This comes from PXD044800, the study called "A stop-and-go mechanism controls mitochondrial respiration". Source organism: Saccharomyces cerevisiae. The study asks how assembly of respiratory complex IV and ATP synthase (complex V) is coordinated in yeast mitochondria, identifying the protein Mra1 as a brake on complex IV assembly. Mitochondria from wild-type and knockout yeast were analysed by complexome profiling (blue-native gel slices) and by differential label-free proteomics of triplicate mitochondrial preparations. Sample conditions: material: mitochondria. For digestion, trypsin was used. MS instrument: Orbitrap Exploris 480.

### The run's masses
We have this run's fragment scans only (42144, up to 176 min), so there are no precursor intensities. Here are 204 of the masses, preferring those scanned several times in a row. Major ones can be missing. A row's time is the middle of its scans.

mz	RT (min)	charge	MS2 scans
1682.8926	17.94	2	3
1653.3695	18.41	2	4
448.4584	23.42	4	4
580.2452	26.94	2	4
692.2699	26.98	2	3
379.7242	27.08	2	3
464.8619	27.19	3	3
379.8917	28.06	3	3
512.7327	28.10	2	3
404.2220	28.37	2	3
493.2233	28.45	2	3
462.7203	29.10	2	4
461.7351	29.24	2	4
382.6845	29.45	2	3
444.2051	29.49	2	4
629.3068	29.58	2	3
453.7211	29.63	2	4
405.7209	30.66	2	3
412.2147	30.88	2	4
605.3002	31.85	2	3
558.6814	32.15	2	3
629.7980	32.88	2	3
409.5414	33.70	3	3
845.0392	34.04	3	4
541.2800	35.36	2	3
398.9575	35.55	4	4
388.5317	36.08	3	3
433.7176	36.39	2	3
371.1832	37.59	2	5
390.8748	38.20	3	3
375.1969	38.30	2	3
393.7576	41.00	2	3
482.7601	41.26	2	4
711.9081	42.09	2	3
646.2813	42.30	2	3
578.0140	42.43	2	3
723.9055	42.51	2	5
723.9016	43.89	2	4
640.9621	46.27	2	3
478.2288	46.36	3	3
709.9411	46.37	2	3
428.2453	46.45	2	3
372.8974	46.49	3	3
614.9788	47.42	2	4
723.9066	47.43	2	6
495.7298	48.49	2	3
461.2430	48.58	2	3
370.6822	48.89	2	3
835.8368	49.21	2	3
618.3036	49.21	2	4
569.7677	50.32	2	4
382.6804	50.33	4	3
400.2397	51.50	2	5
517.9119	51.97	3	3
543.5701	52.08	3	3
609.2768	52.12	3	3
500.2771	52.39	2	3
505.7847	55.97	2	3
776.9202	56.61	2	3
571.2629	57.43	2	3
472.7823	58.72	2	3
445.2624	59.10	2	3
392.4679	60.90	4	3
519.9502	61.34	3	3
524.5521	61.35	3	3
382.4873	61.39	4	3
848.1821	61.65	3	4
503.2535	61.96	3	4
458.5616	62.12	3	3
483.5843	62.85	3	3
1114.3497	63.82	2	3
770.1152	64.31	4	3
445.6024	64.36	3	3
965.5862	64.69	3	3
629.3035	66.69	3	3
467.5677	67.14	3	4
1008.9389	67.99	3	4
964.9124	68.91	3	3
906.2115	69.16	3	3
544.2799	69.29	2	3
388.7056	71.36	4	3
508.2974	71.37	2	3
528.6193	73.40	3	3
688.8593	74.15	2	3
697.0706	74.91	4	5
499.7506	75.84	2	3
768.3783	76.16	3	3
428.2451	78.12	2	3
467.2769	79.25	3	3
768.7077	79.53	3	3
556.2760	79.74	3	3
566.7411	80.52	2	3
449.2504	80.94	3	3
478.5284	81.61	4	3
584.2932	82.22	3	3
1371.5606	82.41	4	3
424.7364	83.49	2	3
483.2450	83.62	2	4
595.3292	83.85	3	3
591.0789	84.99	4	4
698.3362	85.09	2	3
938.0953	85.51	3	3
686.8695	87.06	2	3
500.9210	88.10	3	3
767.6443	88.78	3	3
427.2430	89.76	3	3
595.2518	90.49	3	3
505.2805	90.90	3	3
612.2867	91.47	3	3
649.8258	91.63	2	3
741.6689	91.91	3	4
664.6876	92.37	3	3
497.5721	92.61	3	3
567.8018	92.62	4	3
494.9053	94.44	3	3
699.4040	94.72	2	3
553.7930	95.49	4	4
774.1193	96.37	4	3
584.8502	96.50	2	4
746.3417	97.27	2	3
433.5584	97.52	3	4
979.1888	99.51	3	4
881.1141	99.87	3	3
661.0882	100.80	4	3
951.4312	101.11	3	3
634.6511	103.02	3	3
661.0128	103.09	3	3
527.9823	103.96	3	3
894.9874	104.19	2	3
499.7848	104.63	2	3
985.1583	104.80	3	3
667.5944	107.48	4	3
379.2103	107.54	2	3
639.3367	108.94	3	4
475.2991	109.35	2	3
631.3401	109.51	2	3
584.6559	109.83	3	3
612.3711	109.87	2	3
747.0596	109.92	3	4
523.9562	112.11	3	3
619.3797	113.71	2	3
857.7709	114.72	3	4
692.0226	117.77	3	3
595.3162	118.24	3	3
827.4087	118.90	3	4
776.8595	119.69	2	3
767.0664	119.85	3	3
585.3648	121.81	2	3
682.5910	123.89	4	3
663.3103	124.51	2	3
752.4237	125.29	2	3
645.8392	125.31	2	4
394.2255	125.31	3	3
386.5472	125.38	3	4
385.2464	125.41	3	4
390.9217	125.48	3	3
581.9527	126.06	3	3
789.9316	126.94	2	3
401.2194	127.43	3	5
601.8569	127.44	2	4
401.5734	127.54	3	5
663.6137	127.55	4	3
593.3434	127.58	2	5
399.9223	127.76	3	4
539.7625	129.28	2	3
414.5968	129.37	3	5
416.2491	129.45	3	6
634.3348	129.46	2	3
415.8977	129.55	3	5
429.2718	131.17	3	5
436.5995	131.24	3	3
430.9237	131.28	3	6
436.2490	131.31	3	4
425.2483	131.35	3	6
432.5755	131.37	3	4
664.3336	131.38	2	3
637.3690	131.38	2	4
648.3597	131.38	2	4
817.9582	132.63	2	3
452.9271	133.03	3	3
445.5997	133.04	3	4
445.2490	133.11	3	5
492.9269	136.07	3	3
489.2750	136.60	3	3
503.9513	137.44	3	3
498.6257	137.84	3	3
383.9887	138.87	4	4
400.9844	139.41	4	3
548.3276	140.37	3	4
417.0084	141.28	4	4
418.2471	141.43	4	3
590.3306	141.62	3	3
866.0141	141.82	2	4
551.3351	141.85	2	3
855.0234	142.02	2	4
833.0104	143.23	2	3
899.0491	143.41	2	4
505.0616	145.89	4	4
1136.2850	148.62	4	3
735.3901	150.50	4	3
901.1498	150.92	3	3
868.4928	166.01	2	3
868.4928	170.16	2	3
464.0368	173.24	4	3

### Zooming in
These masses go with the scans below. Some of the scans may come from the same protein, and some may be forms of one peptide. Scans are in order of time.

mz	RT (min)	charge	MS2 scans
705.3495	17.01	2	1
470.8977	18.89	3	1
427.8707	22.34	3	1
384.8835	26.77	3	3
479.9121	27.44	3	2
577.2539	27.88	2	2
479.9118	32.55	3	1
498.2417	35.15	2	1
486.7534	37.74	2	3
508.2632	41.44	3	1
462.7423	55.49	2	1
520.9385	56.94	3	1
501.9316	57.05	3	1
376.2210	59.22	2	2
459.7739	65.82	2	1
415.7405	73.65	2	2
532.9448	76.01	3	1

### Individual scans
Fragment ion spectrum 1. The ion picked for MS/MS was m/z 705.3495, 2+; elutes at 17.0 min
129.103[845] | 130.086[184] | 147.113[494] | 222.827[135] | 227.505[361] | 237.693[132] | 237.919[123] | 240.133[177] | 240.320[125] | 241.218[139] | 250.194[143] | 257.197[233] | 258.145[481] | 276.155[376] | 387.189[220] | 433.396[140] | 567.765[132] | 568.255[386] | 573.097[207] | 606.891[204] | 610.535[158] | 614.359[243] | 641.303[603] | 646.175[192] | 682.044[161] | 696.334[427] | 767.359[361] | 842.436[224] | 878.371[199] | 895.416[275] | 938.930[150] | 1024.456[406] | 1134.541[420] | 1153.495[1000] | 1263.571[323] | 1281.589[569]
Candidates, best first:
1) KKEEQAQYEEK	confident, 99%
Matched peaks: {"147.113": "y(1)", "276.155": "y(2)", "568.255": "y(4)", "767.359": "y(6)", "895.416": "y(7)", "1024.456": "y(8)", "1153.495": "y(9)", "1281.589": "y(10)", "641.303": "y(10)++", "257.197": "b(2)", "842.436": "b(7)", "1134.541": "b(9)", "567.765": "b(9)++", "1263.571": "b(10)", "129.103": "y(1)-H2O", "130.086": "y(1)-NH3", "258.145": "y(2)-H2O", "387.189": "y(3)-H2O", "696.334": "precursor-H2O++"}

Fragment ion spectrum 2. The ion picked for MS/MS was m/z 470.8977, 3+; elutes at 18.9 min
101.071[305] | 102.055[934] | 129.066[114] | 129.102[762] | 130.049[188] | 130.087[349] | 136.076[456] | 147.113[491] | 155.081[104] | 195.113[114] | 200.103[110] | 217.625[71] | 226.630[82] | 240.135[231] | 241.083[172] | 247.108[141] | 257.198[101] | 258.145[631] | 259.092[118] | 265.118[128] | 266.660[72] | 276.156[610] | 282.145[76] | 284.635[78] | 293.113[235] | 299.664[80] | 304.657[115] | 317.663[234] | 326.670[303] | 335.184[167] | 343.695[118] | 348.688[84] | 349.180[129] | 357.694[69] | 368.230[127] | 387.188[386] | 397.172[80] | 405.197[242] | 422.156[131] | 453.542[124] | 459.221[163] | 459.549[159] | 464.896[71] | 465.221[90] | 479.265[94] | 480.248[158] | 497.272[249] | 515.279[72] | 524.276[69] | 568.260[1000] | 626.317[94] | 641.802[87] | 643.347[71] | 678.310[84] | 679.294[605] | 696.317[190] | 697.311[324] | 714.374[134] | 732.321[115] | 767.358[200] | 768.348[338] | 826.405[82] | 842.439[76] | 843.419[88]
Relative to scan 1, this peptide measures about 0.99 Da heavier. Recurring here: that scan's b(2), y(1), y(2) and y(4). Shifted by that mass, divided by the ion's charge: scan 1's b(7) to 843.419, y(6) to 768.348, y(10)++ to 641.802.
Candidates, best first:
1) KKEEQAQ[Deamidated]YEEK	tentative, 50%
2) KKEEQAQYEEK isolated at M+1	tentative, 45%
The 1 Da shift has two readings: isotope or deamidation.
Matched peaks, taking the likeliest candidate: {"147.113": "y(1)", "276.156": "y(2)", "405.197": "y(3)", "568.260": "y(4)", "284.635": "y(4)++", "697.311": "y(5)", "768.348": "y(6)", "641.802": "y(10)++", "257.198": "b(2)", "129.102": "b(2)++", "515.279": "b(4)", "258.145": "b(4)++", "643.347": "b(5)", "714.374": "b(6)", "357.694": "b(6)++", "843.419": "b(7)", "130.087": "y(1)-NH3", "387.188": "y(3)-H2O", "679.294": "y(5)-H2O", "368.230": "b(3)-H2O", "497.272": "b(4)-H2O", "626.317": "b(5)-NH3", "348.688": "b(6)-H2O++", "349.180": "b(6)-NH3++", "826.405": "b(7)-NH3", "464.896": "precursor-H2O+++", "465.221": "precursor-NH3+++", "200.103": "QA internal", "241.083": "EE-H2O internal", "259.092": "EE internal", "265.118": "Q[Deamidated]Y-CO internal", "293.113": "Q[Deamidated]Y internal", "422.156": "Q[Deamidated]YE internal", "101.071": "imm. Q", "102.055": "imm. E", "136.076": "imm. Y"}

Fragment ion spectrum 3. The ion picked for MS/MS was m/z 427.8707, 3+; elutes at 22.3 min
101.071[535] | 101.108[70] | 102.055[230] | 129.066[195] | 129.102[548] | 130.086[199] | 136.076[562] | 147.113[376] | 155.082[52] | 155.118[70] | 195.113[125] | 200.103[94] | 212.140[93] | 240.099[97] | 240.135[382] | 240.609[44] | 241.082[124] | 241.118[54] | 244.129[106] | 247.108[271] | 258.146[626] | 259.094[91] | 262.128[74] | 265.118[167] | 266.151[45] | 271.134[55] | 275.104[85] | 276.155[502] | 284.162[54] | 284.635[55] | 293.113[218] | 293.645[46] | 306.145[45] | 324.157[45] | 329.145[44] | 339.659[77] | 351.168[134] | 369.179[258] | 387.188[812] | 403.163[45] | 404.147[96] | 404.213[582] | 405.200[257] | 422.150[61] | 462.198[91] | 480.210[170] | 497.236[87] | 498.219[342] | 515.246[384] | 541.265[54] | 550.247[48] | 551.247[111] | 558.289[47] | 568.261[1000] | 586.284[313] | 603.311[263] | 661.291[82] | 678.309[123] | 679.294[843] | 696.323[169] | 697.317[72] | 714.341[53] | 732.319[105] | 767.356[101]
Relative to scan 1, this peptide measures about 128.09 Da lighter. The peaks in common include that scan's y(1), y(2), y(4) and y(6). Moved by the same mass: scan 1's b(7) to 714.341 (b(6) here).
Candidates, best first:
1) KEEQAQYEEK	confident, 99%
Matched peaks: {"147.113": "y(1)", "276.155": "y(2)", "405.200": "y(3)", "568.261": "y(4)", "284.635": "y(4)++", "696.323": "y(5)", "767.356": "y(6)", "258.146": "b(2)", "387.188": "b(3)", "515.246": "b(4)", "586.284": "b(5)", "293.645": "b(5)++", "714.341": "b(6)", "129.102": "y(1)-H2O", "130.086": "y(1)-NH3", "550.247": "y(4)-H2O", "678.309": "y(5)-H2O", "679.294": "y(5)-NH3", "339.659": "y(5)-H2O++", "240.135": "b(2)-H2O", "241.118": "b(2)-NH3", "369.179": "b(3)-H2O", "497.236": "b(4)-H2O", "498.219": "b(4)-NH3", "697.317": "b(6)-NH3", "101.108": "a(1)", "558.289": "a(5)", "200.103": "QA internal", "241.082": "EE-H2O internal", "259.094": "EE internal", "265.118": "YE-CO internal", "275.104": "YE-H2O internal", "293.113": "YE internal", "329.145": "EQA internal", "101.071": "imm. Q", "102.055": "imm. E", "136.076": "imm. Y"}

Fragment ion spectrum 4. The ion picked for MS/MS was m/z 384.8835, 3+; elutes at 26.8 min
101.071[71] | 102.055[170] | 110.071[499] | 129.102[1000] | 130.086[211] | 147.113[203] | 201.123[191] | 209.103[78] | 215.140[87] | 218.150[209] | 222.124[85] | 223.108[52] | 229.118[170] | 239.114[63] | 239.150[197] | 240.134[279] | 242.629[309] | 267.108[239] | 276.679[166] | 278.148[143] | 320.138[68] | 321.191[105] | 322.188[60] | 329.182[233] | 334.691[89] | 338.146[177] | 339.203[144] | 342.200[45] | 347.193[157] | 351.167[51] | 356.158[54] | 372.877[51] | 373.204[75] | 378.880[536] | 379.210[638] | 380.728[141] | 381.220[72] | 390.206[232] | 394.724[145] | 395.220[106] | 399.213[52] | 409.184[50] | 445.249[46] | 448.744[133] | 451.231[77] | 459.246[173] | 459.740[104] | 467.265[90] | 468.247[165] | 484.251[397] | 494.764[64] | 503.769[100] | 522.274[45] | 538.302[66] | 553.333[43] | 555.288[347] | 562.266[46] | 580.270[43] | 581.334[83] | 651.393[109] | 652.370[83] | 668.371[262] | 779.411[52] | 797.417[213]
Candidates, best first:
1) QKVELAHEAK	confident, 99%
Matched peaks: {"147.113": "y(1)", "218.150": "y(2)", "347.193": "y(3)", "484.251": "y(4)", "242.629": "y(4)++", "555.288": "y(5)", "278.148": "y(5)++", "668.371": "y(6)", "334.691": "y(6)++", "797.417": "y(7)", "399.213": "y(7)++", "448.744": "y(8)++", "342.200": "y(9)+++", "468.247": "b(8)++", "503.769": "b(9)++", "129.102": "y(1)-H2O", "130.086": "y(1)-NH3", "201.123": "y(2)-NH3", "329.182": "y(3)-H2O", "779.411": "y(7)-H2O", "390.206": "y(7)-H2O++", "239.150": "b(2)-H2O", "240.134": "b(2)-NH3", "339.203": "b(3)-NH3", "467.265": "b(4)-H2O", "581.334": "b(5)-NH3", "652.370": "b(6)-NH3", "394.724": "b(7)-H2O++", "395.220": "b(7)-NH3++", "459.246": "b(8)-H2O++", "459.740": "b(8)-NH3++", "494.764": "b(9)-H2O++", "101.071": "a(1)", "378.880": "precursor-H2O+++", "379.210": "precursor-NH3+++", "209.103": "AH internal", "229.118": "VE internal", "239.114": "HE-CO internal", "267.108": "HE internal", "320.138": "AHE-H2O internal", "322.188": "LAH internal", "338.146": "AHE internal", "409.184": "AHEA internal", "451.231": "ELAH internal", "102.055": "imm. E", "110.071": "imm. H"}

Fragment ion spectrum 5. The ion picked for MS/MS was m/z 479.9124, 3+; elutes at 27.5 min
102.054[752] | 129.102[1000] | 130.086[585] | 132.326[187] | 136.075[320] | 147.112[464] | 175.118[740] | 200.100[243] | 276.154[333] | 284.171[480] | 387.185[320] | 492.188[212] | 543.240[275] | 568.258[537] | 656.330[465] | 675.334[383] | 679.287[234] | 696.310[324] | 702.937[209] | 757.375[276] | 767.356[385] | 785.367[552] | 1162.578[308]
Against scan 1, the neutral mass is about 28.03 Da heavier. Shared peaks include that scan's y(1), y(2), y(4) and y(6). Shifted by that mass: scan 1's b(9) to 1162.578.
Candidates, best first:
1) KKE[Methyl]E[Methyl]QAQYEEK	leaning, 75%
2) KK[Methyl]E[Methyl]EQAQYEEK	doubtful, 5%
3) KK[Methyl]EE[Methyl]QAQYEEK	doubtful, 5%
4) something unlisted	doubtful, 15%
These differ only in where the modification sits.
Matched peaks, taking the likeliest candidate: {"147.112": "y(1)", "276.154": "y(2)", "568.258": "y(4)", "696.310": "y(5)", "767.356": "y(6)", "129.102": "b(2)++", "1162.578": "b(9)", "130.086": "y(1)-NH3", "387.185": "y(3)-H2O", "679.287": "y(5)-NH3", "200.100": "QA internal", "102.054": "imm. E", "136.075": "imm. Y"}

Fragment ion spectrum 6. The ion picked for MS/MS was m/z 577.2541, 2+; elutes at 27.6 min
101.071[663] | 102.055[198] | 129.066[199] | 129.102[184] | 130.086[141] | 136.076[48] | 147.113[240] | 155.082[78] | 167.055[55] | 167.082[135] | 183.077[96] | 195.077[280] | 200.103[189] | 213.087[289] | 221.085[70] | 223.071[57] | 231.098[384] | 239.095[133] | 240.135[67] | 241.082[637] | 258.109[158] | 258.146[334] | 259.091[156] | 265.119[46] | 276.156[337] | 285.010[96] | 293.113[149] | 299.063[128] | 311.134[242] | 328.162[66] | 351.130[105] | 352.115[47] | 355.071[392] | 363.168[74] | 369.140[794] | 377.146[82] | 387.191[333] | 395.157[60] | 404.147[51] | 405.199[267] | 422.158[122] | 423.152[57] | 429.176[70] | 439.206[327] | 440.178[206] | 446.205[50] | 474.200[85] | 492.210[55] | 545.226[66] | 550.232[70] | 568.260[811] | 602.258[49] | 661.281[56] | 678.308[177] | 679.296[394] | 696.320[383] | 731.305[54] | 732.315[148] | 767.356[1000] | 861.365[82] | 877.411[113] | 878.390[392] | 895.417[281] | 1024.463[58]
Compared with scan 3, the neutral mass is about 128.10 Da lighter. Shared peaks include that scan's y(1), y(2), y(3), y(4), y(5) and y(6). Moved by the same mass: scan 3's b(3) to 259.091 (b(2) here).
Candidates, best first:
1) EEQAQYEEK	confident, 99%
Matched peaks: {"147.113": "y(1)", "276.156": "y(2)", "405.199": "y(3)", "568.260": "y(4)", "696.320": "y(5)", "767.356": "y(6)", "895.417": "y(7)", "1024.463": "y(8)", "259.091": "b(2)", "129.102": "y(1)-H2O", "130.086": "y(1)-NH3", "258.146": "y(2)-H2O", "387.191": "y(3)-H2O", "678.308": "y(5)-H2O", "679.296": "y(5)-NH3", "877.411": "y(7)-H2O", "878.390": "y(7)-NH3", "439.206": "y(7)-H2O++", "241.082": "b(2)-H2O", "369.140": "b(3)-H2O", "440.178": "b(4)-H2O", "731.305": "b(6)-H2O", "102.055": "a(1)", "231.098": "a(2)", "200.103": "QA internal", "258.109": "EQ internal", "265.119": "YE-CO internal", "293.113": "YE internal", "328.162": "QAQ internal", "363.168": "AQY internal", "404.147": "YEE-H2O internal", "422.158": "YEE internal", "492.210": "AQYE internal", "101.071": "imm. Q", "136.076": "imm. Y"}

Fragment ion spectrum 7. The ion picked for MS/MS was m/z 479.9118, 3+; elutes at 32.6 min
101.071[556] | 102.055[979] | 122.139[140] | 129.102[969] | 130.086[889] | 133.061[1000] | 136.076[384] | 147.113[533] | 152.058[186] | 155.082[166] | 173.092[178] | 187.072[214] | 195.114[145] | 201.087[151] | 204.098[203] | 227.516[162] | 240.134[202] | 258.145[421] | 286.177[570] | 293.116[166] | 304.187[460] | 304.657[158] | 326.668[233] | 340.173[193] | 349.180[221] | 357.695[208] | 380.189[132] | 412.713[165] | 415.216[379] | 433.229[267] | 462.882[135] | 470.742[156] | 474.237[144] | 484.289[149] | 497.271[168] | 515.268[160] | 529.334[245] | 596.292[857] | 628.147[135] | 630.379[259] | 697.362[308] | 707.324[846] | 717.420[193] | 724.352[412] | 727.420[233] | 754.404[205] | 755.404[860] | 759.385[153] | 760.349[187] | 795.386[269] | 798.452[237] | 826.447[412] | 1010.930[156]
Against scan 1, the neutral mass is about 28.03 Da heavier. Recurring here: scan 1's y(1). Shifted by that mass: scan 1's y(4) to 596.292, y(6) to 795.386.
Candidates, best first:
1) KKEEQAQYE[Methyl]E[Methyl]K	fairly confident, 90%
Matched peaks: {"147.113": "y(1)", "433.229": "y(3)", "596.292": "y(4)", "724.352": "y(5)", "795.386": "y(6)", "129.102": "b(2)++", "258.145": "b(4)++", "357.695": "b(6)++", "130.086": "y(1)-NH3", "415.216": "y(3)-H2O", "707.324": "y(5)-NH3", "497.271": "b(4)-H2O", "349.180": "b(6)-NH3++", "412.713": "b(7)-H2O++", "474.237": "precursor-NH3+++", "101.071": "imm. Q", "102.055": "imm. E", "136.076": "imm. Y"}

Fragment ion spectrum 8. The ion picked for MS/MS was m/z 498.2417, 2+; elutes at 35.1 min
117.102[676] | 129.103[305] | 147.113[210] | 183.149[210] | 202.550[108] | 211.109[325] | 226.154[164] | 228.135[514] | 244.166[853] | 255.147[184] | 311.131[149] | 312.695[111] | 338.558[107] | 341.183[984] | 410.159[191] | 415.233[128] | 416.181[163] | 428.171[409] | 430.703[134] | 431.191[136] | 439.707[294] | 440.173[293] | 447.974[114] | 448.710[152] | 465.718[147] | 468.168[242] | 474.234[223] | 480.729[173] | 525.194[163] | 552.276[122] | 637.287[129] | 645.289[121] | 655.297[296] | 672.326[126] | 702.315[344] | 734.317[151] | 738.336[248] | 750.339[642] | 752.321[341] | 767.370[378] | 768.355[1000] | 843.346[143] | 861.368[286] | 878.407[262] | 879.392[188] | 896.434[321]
Candidates, best first:
1) VQSELGNPK with an aluminium ion in place of three protons (+23.958 Da) (unlocalised)	fairly confident, 90%
Matched peaks: {"147.113": "y(1)", "244.166": "y(2)", "415.233": "y(4)", "768.355": "y(7)", "448.710": "y(8)++", "228.135": "b(2)", "468.168": "b(4)", "752.321": "b(7)", "129.103": "y(1)-H2O", "226.154": "y(2)-H2O", "341.183": "y(3)-NH3", "750.339": "y(7)-H2O", "878.407": "y(8)-H2O", "879.392": "y(8)-NH3", "439.707": "y(8)-H2O++", "211.109": "b(2)-NH3", "734.317": "b(7)-H2O", "440.173": "a(4)"}

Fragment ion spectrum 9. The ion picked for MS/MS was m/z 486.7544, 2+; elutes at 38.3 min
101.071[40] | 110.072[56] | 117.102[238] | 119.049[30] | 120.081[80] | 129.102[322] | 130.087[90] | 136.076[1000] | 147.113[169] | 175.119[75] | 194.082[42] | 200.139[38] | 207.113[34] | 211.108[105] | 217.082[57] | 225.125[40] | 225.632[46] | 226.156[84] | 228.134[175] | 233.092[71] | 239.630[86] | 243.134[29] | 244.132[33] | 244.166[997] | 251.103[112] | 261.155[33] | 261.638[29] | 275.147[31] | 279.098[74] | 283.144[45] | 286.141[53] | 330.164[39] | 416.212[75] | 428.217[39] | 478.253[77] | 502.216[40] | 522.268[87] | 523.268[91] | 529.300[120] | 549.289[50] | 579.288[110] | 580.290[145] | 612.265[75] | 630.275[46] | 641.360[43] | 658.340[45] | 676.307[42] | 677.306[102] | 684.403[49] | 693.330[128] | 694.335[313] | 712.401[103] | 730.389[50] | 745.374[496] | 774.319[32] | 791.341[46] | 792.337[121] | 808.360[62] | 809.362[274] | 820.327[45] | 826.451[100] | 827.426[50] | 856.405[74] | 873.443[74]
Relative to scan 8, the neutral mass is about 22.97 Da lighter. The peaks in common include that scan's b(2), y(1) and y(2). Shifted by that mass: scan 8's y(7) to 745.374.
Candidates, best first:
1) VQSELGN[Deamidated]PK	confident, 98%
Matched peaks: {"147.113": "y(1)", "244.166": "y(2)", "416.212": "y(4)", "529.300": "y(5)", "658.340": "y(6)", "745.374": "y(7)", "228.134": "b(2)", "129.102": "y(1)-H2O", "130.087": "y(1)-NH3", "226.156": "y(2)-H2O", "856.405": "y(8)-NH3", "428.217": "y(8)-H2O++", "211.108": "b(2)-NH3", "809.362": "b(8)-NH3", "200.139": "a(2)", "286.141": "LGN[Deamidated] internal", "330.164": "SEL internal", "101.071": "imm. Q"}

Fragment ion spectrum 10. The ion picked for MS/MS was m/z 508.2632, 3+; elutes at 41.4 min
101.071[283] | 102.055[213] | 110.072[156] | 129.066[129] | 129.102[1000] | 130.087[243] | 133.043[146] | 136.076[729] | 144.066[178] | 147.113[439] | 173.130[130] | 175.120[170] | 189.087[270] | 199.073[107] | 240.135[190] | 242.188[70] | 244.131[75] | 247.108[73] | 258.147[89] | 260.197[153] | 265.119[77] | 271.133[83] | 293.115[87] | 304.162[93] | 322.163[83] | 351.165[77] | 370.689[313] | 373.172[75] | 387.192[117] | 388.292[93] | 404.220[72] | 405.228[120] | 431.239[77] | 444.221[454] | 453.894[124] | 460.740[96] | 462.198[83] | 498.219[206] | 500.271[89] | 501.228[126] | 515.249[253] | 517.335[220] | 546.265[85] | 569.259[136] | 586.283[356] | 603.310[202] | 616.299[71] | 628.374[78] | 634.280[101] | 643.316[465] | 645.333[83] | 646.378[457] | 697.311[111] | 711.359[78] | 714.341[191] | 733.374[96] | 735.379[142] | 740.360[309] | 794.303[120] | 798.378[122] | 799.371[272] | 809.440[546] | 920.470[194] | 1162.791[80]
Relative to scan 3, this peptide measures about 241.18 Da heavier. Shared peaks include that scan's b(2), b(4), b(5), b(6) and y(1). Shifted by that mass, divided by the ion's charge: that scan's y(2) to 517.335 (y(4) here), y(3) to 646.378 (y(5) here), y(4) to 809.440 (y(6) here), y(4)++ to 405.228 (y(6)++ here).
Candidates, best first:
1) KEEQAQYEEKLK	confident, 99%
Matched peaks: {"147.113": "y(1)", "260.197": "y(2)", "388.292": "y(3)", "517.335": "y(4)", "646.378": "y(5)", "809.440": "y(6)", "405.228": "y(6)++", "258.147": "b(2)", "515.249": "b(4)", "586.283": "b(5)", "714.341": "b(6)", "129.102": "y(1)-H2O", "130.087": "y(1)-NH3", "242.188": "y(2)-H2O", "920.470": "y(7)-NH3", "460.740": "y(7)-NH3++", "240.135": "b(2)-H2O", "498.219": "b(4)-NH3", "569.259": "b(5)-NH3", "697.311": "b(6)-NH3", "265.119": "YE-CO internal", "293.115": "YE internal", "500.271": "EEKL internal", "101.071": "imm. Q", "102.055": "imm. E", "136.076": "imm. Y"}

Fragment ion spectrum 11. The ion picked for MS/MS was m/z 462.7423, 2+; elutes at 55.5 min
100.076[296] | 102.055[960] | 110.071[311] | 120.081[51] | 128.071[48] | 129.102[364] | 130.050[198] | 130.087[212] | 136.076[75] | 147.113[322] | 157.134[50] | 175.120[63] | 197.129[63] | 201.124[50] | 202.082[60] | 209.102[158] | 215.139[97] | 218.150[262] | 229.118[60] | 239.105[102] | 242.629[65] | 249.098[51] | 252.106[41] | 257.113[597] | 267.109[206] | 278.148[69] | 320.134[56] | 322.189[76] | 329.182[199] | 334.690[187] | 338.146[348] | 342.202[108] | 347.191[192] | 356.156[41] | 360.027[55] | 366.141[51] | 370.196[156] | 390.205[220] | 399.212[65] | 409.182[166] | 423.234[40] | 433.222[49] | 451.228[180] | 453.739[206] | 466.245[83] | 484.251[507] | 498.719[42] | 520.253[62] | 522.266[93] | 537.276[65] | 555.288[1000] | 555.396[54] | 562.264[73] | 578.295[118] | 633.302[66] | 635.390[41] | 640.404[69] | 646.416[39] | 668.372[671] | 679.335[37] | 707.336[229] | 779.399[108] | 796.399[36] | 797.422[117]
Compared with scan 4, the neutral mass is about 228.16 Da lighter. Recurring here: that scan's y(4), y(4)++, y(5), y(5)++, y(6), y(6)++, y(7) and y(7)++.
Candidates, best first:
1) [Formyl]-VELAHEAK	fairly confident, 90%
Matched peaks: {"147.113": "y(1)", "218.150": "y(2)", "347.191": "y(3)", "484.251": "y(4)", "242.629": "y(4)++", "555.288": "y(5)", "278.148": "y(5)++", "668.372": "y(6)", "334.690": "y(6)++", "797.422": "y(7)", "399.212": "y(7)++", "128.071": "b(1)", "257.113": "b(2)", "370.196": "b(3)", "578.295": "b(5)", "707.336": "b(6)", "129.102": "y(1)-H2O", "130.087": "y(1)-NH3", "201.124": "y(2)-NH3", "329.182": "y(3)-H2O", "466.245": "y(4)-H2O", "537.276": "y(5)-H2O", "779.399": "y(7)-H2O", "390.205": "y(7)-H2O++", "239.105": "b(2)-H2O", "100.076": "a(1)", "229.118": "a(2)", "342.202": "a(3)", "453.739": "precursor-H2O++", "209.102": "AH internal", "249.098": "HE-H2O internal", "267.109": "HE internal", "320.134": "AHE-H2O internal", "322.189": "LAH internal", "338.146": "AHE internal", "409.182": "AHEA internal", "451.228": "ELAH internal", "102.055": "imm. E", "110.071": "imm. H"}

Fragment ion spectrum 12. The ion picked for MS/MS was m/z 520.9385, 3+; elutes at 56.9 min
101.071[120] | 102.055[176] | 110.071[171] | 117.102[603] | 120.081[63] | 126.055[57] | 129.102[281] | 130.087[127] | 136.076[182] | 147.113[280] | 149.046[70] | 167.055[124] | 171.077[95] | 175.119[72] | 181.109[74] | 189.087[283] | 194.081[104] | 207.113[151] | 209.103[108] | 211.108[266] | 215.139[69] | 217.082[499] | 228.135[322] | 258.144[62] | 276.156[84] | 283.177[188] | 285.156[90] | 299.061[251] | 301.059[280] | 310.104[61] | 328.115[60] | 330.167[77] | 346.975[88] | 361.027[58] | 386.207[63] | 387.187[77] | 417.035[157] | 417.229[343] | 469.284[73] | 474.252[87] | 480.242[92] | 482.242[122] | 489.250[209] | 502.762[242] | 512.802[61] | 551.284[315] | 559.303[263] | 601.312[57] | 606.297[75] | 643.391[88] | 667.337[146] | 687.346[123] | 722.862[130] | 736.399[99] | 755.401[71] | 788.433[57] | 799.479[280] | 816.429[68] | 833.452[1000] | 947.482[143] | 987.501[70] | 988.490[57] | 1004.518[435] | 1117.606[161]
Against scan 9, the neutral mass is about 588.30 Da heavier. Shared peaks include that scan's b(2) and y(1). Moved by the same mass: that scan's y(4) to 1004.518 (y(8) here), y(5) to 1117.606 (y(9) here).
Candidates, best first:
1) VQSELGNPK[Carbamidomethyl]FQEK	fairly confident, 90%
Matched peaks: {"147.113": "y(1)", "276.156": "y(2)", "551.284": "y(4)", "736.399": "y(5)", "833.452": "y(6)", "417.229": "y(6)++", "474.252": "y(7)++", "1004.518": "y(8)", "502.762": "y(8)++", "1117.606": "y(9)", "559.303": "y(9)++", "667.337": "y(11)++", "228.135": "b(2)", "129.102": "y(1)-H2O", "130.087": "y(1)-NH3", "258.144": "y(2)-H2O", "386.207": "y(3)-H2O", "387.187": "y(3)-NH3", "816.429": "y(6)-NH3", "987.501": "y(8)-NH3", "722.862": "y(12)-NH3++", "211.108": "b(2)-NH3", "189.087": "SE-CO internal", "217.082": "SE internal", "283.177": "PK[Carbamidomethyl] internal", "285.156": "LGN internal", "330.167": "SEL internal", "687.346": "PK[Carbamidomethyl]FQE internal", "101.071": "imm. Q", "102.055": "imm. E", "120.081": "imm. F"}

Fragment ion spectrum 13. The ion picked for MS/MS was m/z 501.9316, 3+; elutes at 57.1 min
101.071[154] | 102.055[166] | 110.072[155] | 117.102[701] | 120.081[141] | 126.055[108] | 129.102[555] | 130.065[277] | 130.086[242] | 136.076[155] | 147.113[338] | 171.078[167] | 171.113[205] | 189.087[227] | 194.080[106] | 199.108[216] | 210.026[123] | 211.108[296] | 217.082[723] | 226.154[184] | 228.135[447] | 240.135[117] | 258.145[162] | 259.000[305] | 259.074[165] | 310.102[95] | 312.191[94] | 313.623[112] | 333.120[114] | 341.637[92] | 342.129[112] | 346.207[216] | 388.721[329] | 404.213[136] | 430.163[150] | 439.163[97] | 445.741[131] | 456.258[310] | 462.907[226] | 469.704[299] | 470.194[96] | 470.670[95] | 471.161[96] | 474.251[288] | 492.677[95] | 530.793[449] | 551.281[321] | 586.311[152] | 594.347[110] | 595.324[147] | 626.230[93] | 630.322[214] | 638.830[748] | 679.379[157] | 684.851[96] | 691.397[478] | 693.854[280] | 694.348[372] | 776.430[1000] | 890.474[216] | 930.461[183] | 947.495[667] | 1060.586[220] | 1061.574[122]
Compared with scan 12, this peptide measures about 57.02 Da lighter. The peaks in common include that scan's b(2), y(1) and y(4). Moved by the same mass, divided by the ion's charge: scan 12's y(5) to 679.379, y(6) to 776.430, y(6)++ to 388.721, y(7)++ to 445.741, y(8) to 947.495.
Candidates, best first:
1) VQSELGNPKFQEK	confident, 99%
Matched peaks: {"147.113": "y(1)", "404.213": "y(3)", "551.281": "y(4)", "679.379": "y(5)", "776.430": "y(6)", "388.721": "y(6)++", "890.474": "y(7)", "445.741": "y(7)++", "947.495": "y(8)", "474.251": "y(8)++", "1060.586": "y(9)", "530.793": "y(9)++", "638.830": "y(11)++", "228.135": "b(2)", "129.102": "y(1)-H2O", "130.086": "y(1)-NH3", "258.145": "y(2)-H2O", "930.461": "y(8)-NH3", "586.311": "y(10)-H2O++", "630.322": "y(11)-NH3++", "693.854": "y(12)-H2O++", "694.348": "y(12)-NH3++", "211.108": "b(2)-NH3", "171.113": "LG internal", "189.087": "SE-CO internal", "217.082": "SE internal", "226.154": "PK internal", "101.071": "imm. Q", "102.055": "imm. E", "120.081": "imm. F"}

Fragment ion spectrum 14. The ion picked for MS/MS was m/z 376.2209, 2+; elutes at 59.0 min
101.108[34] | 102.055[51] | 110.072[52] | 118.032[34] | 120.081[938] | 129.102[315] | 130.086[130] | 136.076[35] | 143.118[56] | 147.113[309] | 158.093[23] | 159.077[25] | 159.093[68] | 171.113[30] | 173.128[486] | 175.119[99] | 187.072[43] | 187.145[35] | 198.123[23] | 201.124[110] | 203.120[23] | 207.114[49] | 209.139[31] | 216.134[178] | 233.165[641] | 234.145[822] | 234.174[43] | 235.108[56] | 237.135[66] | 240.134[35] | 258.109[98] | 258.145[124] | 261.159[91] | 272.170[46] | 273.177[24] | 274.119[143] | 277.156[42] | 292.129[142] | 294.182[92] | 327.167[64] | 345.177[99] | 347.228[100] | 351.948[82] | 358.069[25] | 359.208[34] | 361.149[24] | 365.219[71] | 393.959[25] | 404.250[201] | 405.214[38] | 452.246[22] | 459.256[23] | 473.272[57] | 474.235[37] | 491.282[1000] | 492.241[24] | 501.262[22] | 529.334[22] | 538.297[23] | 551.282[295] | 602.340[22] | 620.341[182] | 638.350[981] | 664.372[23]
Candidates, best first:
1) IFSGISK	confident, 99%
Matched peaks: {"147.113": "y(1)", "234.145": "y(2)", "347.228": "y(3)", "404.250": "y(4)", "491.282": "y(5)", "638.350": "y(6)", "261.159": "b(2)", "405.214": "b(4)", "129.102": "y(1)-H2O", "130.086": "y(1)-NH3", "216.134": "y(2)-H2O", "473.272": "y(5)-H2O", "620.341": "y(6)-H2O", "233.165": "a(2)", "143.118": "GI-CO internal", "171.113": "GI internal", "173.128": "IS-CO internal", "201.124": "IS internal", "207.114": "FS-CO internal", "235.108": "FS internal", "240.134": "SGI-H2O internal", "258.145": "SGI internal", "274.119": "FSG-H2O internal", "292.129": "FSG internal", "345.177": "SGIS internal", "101.108": "imm. K", "120.081": "imm. F"}

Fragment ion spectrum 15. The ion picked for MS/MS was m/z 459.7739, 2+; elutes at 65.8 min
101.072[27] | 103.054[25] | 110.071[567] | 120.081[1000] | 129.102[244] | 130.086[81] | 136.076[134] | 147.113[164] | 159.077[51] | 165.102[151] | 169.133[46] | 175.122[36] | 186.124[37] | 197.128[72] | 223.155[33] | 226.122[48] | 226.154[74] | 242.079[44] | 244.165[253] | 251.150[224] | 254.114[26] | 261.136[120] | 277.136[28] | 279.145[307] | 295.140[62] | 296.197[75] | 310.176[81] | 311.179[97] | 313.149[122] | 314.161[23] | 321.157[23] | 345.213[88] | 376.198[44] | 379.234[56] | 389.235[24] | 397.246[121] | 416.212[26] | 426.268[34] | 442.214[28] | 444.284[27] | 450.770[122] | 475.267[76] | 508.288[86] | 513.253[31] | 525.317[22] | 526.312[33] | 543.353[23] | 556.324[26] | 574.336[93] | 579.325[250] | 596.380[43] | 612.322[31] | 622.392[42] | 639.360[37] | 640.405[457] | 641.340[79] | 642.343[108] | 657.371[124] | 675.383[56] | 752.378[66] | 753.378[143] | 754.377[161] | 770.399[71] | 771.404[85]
Candidates, best first:
1) [Formyl]-LHPVVTPK	fairly confident, 85%
2) something unlisted	doubtful, 15%
Matched peaks: {"147.113": "y(1)", "244.165": "y(2)", "345.213": "y(3)", "444.284": "y(4)", "543.353": "y(5)", "640.405": "y(6)", "389.235": "y(7)++", "279.145": "b(2)", "376.198": "b(3)", "475.267": "b(4)", "574.336": "b(5)", "675.383": "b(6)", "129.102": "y(1)-H2O", "130.086": "y(1)-NH3", "226.154": "y(2)-H2O", "426.268": "y(4)-H2O", "622.392": "y(6)-H2O", "261.136": "b(2)-H2O", "556.324": "b(5)-H2O", "657.371": "b(6)-H2O", "251.150": "a(2)", "450.770": "precursor-H2O++", "169.133": "PV-CO internal", "197.128": "PV internal", "296.197": "PVV internal", "397.246": "PVVT internal", "110.071": "imm. H"}

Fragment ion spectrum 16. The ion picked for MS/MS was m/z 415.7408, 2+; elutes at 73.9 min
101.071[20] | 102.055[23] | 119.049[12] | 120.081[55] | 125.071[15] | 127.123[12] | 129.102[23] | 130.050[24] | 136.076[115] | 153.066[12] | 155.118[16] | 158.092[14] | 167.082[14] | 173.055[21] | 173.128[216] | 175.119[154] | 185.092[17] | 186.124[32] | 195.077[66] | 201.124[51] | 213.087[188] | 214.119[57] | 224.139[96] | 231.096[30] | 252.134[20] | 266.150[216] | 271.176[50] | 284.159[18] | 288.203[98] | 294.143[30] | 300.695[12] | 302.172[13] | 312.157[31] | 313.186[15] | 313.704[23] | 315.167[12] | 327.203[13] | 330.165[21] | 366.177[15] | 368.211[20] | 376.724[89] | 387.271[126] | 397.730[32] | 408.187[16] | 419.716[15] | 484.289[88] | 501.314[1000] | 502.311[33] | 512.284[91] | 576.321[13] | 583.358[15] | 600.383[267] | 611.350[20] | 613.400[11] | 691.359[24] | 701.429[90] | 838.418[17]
Candidates, best first:
1) [Acetyl]-STVNVLR	confident, 99%
Matched peaks: {"175.119": "y(1)", "288.203": "y(2)", "387.271": "y(3)", "501.314": "y(4)", "600.383": "y(5)", "300.695": "y(5)++", "701.429": "y(6)", "130.050": "b(1)", "231.096": "b(2)", "330.165": "b(3)", "158.092": "y(1)-NH3", "271.176": "y(2)-NH3", "484.289": "y(4)-NH3", "583.358": "y(5)-NH3", "213.087": "b(2)-H2O", "312.157": "b(3)-H2O", "102.055": "a(1)", "302.172": "a(3)", "173.128": "TV-CO internal", "186.124": "VN-CO internal", "201.124": "TV internal", "214.119": "VN internal", "313.186": "VNV internal", "315.167": "TVN internal", "327.203": "NVL internal"}

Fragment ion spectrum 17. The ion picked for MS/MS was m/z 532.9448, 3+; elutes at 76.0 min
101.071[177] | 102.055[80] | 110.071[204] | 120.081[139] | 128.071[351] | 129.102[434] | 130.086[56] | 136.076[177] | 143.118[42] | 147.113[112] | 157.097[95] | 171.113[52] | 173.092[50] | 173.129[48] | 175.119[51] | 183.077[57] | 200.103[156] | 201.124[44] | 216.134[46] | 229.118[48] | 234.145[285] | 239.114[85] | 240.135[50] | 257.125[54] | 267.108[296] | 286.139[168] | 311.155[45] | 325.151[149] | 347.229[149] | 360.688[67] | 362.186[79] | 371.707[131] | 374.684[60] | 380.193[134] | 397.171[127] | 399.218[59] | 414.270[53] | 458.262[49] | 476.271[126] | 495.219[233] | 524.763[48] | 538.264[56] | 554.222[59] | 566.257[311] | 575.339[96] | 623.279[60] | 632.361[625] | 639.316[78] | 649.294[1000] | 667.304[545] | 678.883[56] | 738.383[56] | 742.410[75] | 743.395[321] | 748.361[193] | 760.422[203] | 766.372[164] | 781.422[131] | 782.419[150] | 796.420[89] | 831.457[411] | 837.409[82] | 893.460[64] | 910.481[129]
Candidates, best first:
1) HEIDATVAQGVEISK	confident, 99%
Matched peaks: {"147.113": "y(1)", "234.145": "y(2)", "347.229": "y(3)", "476.271": "y(4)", "575.339": "y(5)", "632.361": "y(6)", "760.422": "y(7)", "831.457": "y(8)", "267.108": "b(2)", "380.193": "b(3)", "495.219": "b(4)", "566.257": "b(5)", "667.304": "b(6)", "766.372": "b(7)", "837.409": "b(8)", "129.102": "y(1)-H2O", "130.086": "y(1)-NH3", "216.134": "y(2)-H2O", "458.262": "y(4)-H2O", "742.410": "y(7)-H2O", "743.395": "y(7)-NH3", "371.707": "y(7)-H2O++", "362.186": "b(3)-H2O", "649.294": "b(6)-H2O", "325.151": "b(6)-H2O++", "748.361": "b(7)-H2O", "374.684": "b(7)-H2O++", "239.114": "a(2)", "538.264": "a(5)", "738.383": "a(7)", "143.118": "VA-CO internal", "157.097": "GV internal", "171.113": "VA internal", "173.092": "AT internal", "173.129": "TV-CO internal", "200.103": "AQ internal", "201.124": "TV internal", "229.118": "ID internal", "257.125": "AQG internal", "286.139": "GVE internal", "101.071": "imm. Q", "102.055": "imm. E", "110.071": "imm. H"}

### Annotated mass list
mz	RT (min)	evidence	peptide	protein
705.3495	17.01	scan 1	KKEEQAQYEEK	TIM11
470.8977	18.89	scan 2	KKEEQAQ[Deamidated]YEEK (uncertain)	TIM11
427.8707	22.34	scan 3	KEEQAQYEEK	TIM11
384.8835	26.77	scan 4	QKVELAHEAK	ATP4
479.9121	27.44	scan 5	KKE[Methyl]E[Methyl]QAQYEEK (site uncertain)	TIM11
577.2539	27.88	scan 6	EEQAQYEEK	TIM11
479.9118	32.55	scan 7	KKEEQAQYE[Methyl]E[Methyl]K	TIM11
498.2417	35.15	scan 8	VQSELGNPK, carrying an aluminium ion in place of three protons (+23.958 Da) at an undetermined site	ATP4
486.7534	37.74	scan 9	VQSELGN[Deamidated]PK	ATP4
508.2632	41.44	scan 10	KEEQAQYEEKLK	TIM11
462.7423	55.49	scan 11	[Formyl]-VELAHEAK	ATP4
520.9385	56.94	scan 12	VQSELGNPK[Carbamidomethyl]FQEK	ATP4
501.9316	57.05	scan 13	VQSELGNPKFQEK	ATP4
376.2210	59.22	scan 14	IFSGISK	RSM26
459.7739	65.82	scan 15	[Formyl]-LHPVVTPK	TIM11
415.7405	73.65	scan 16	[Acetyl]-STVNVLR	TIM11
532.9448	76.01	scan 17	HEIDATVAQGVEISK	RTN1

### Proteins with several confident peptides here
- Scans 1, 2, 3, 5, 6, 7, 10, 15 and 16: 6 peptides of ATP synthase subunit e, mitochondrial (TIM11, P81449). These scans cover residues 2-8, 32-44 and 56-63 of its 96 residues.
- Scans 4, 8, 9, 11, 12 and 13: 4 peptides of ATP synthase subunit 4, mitochondrial (ATP4, P05626). These scans cover residues 177-186 and 215-227 of its 244 residues.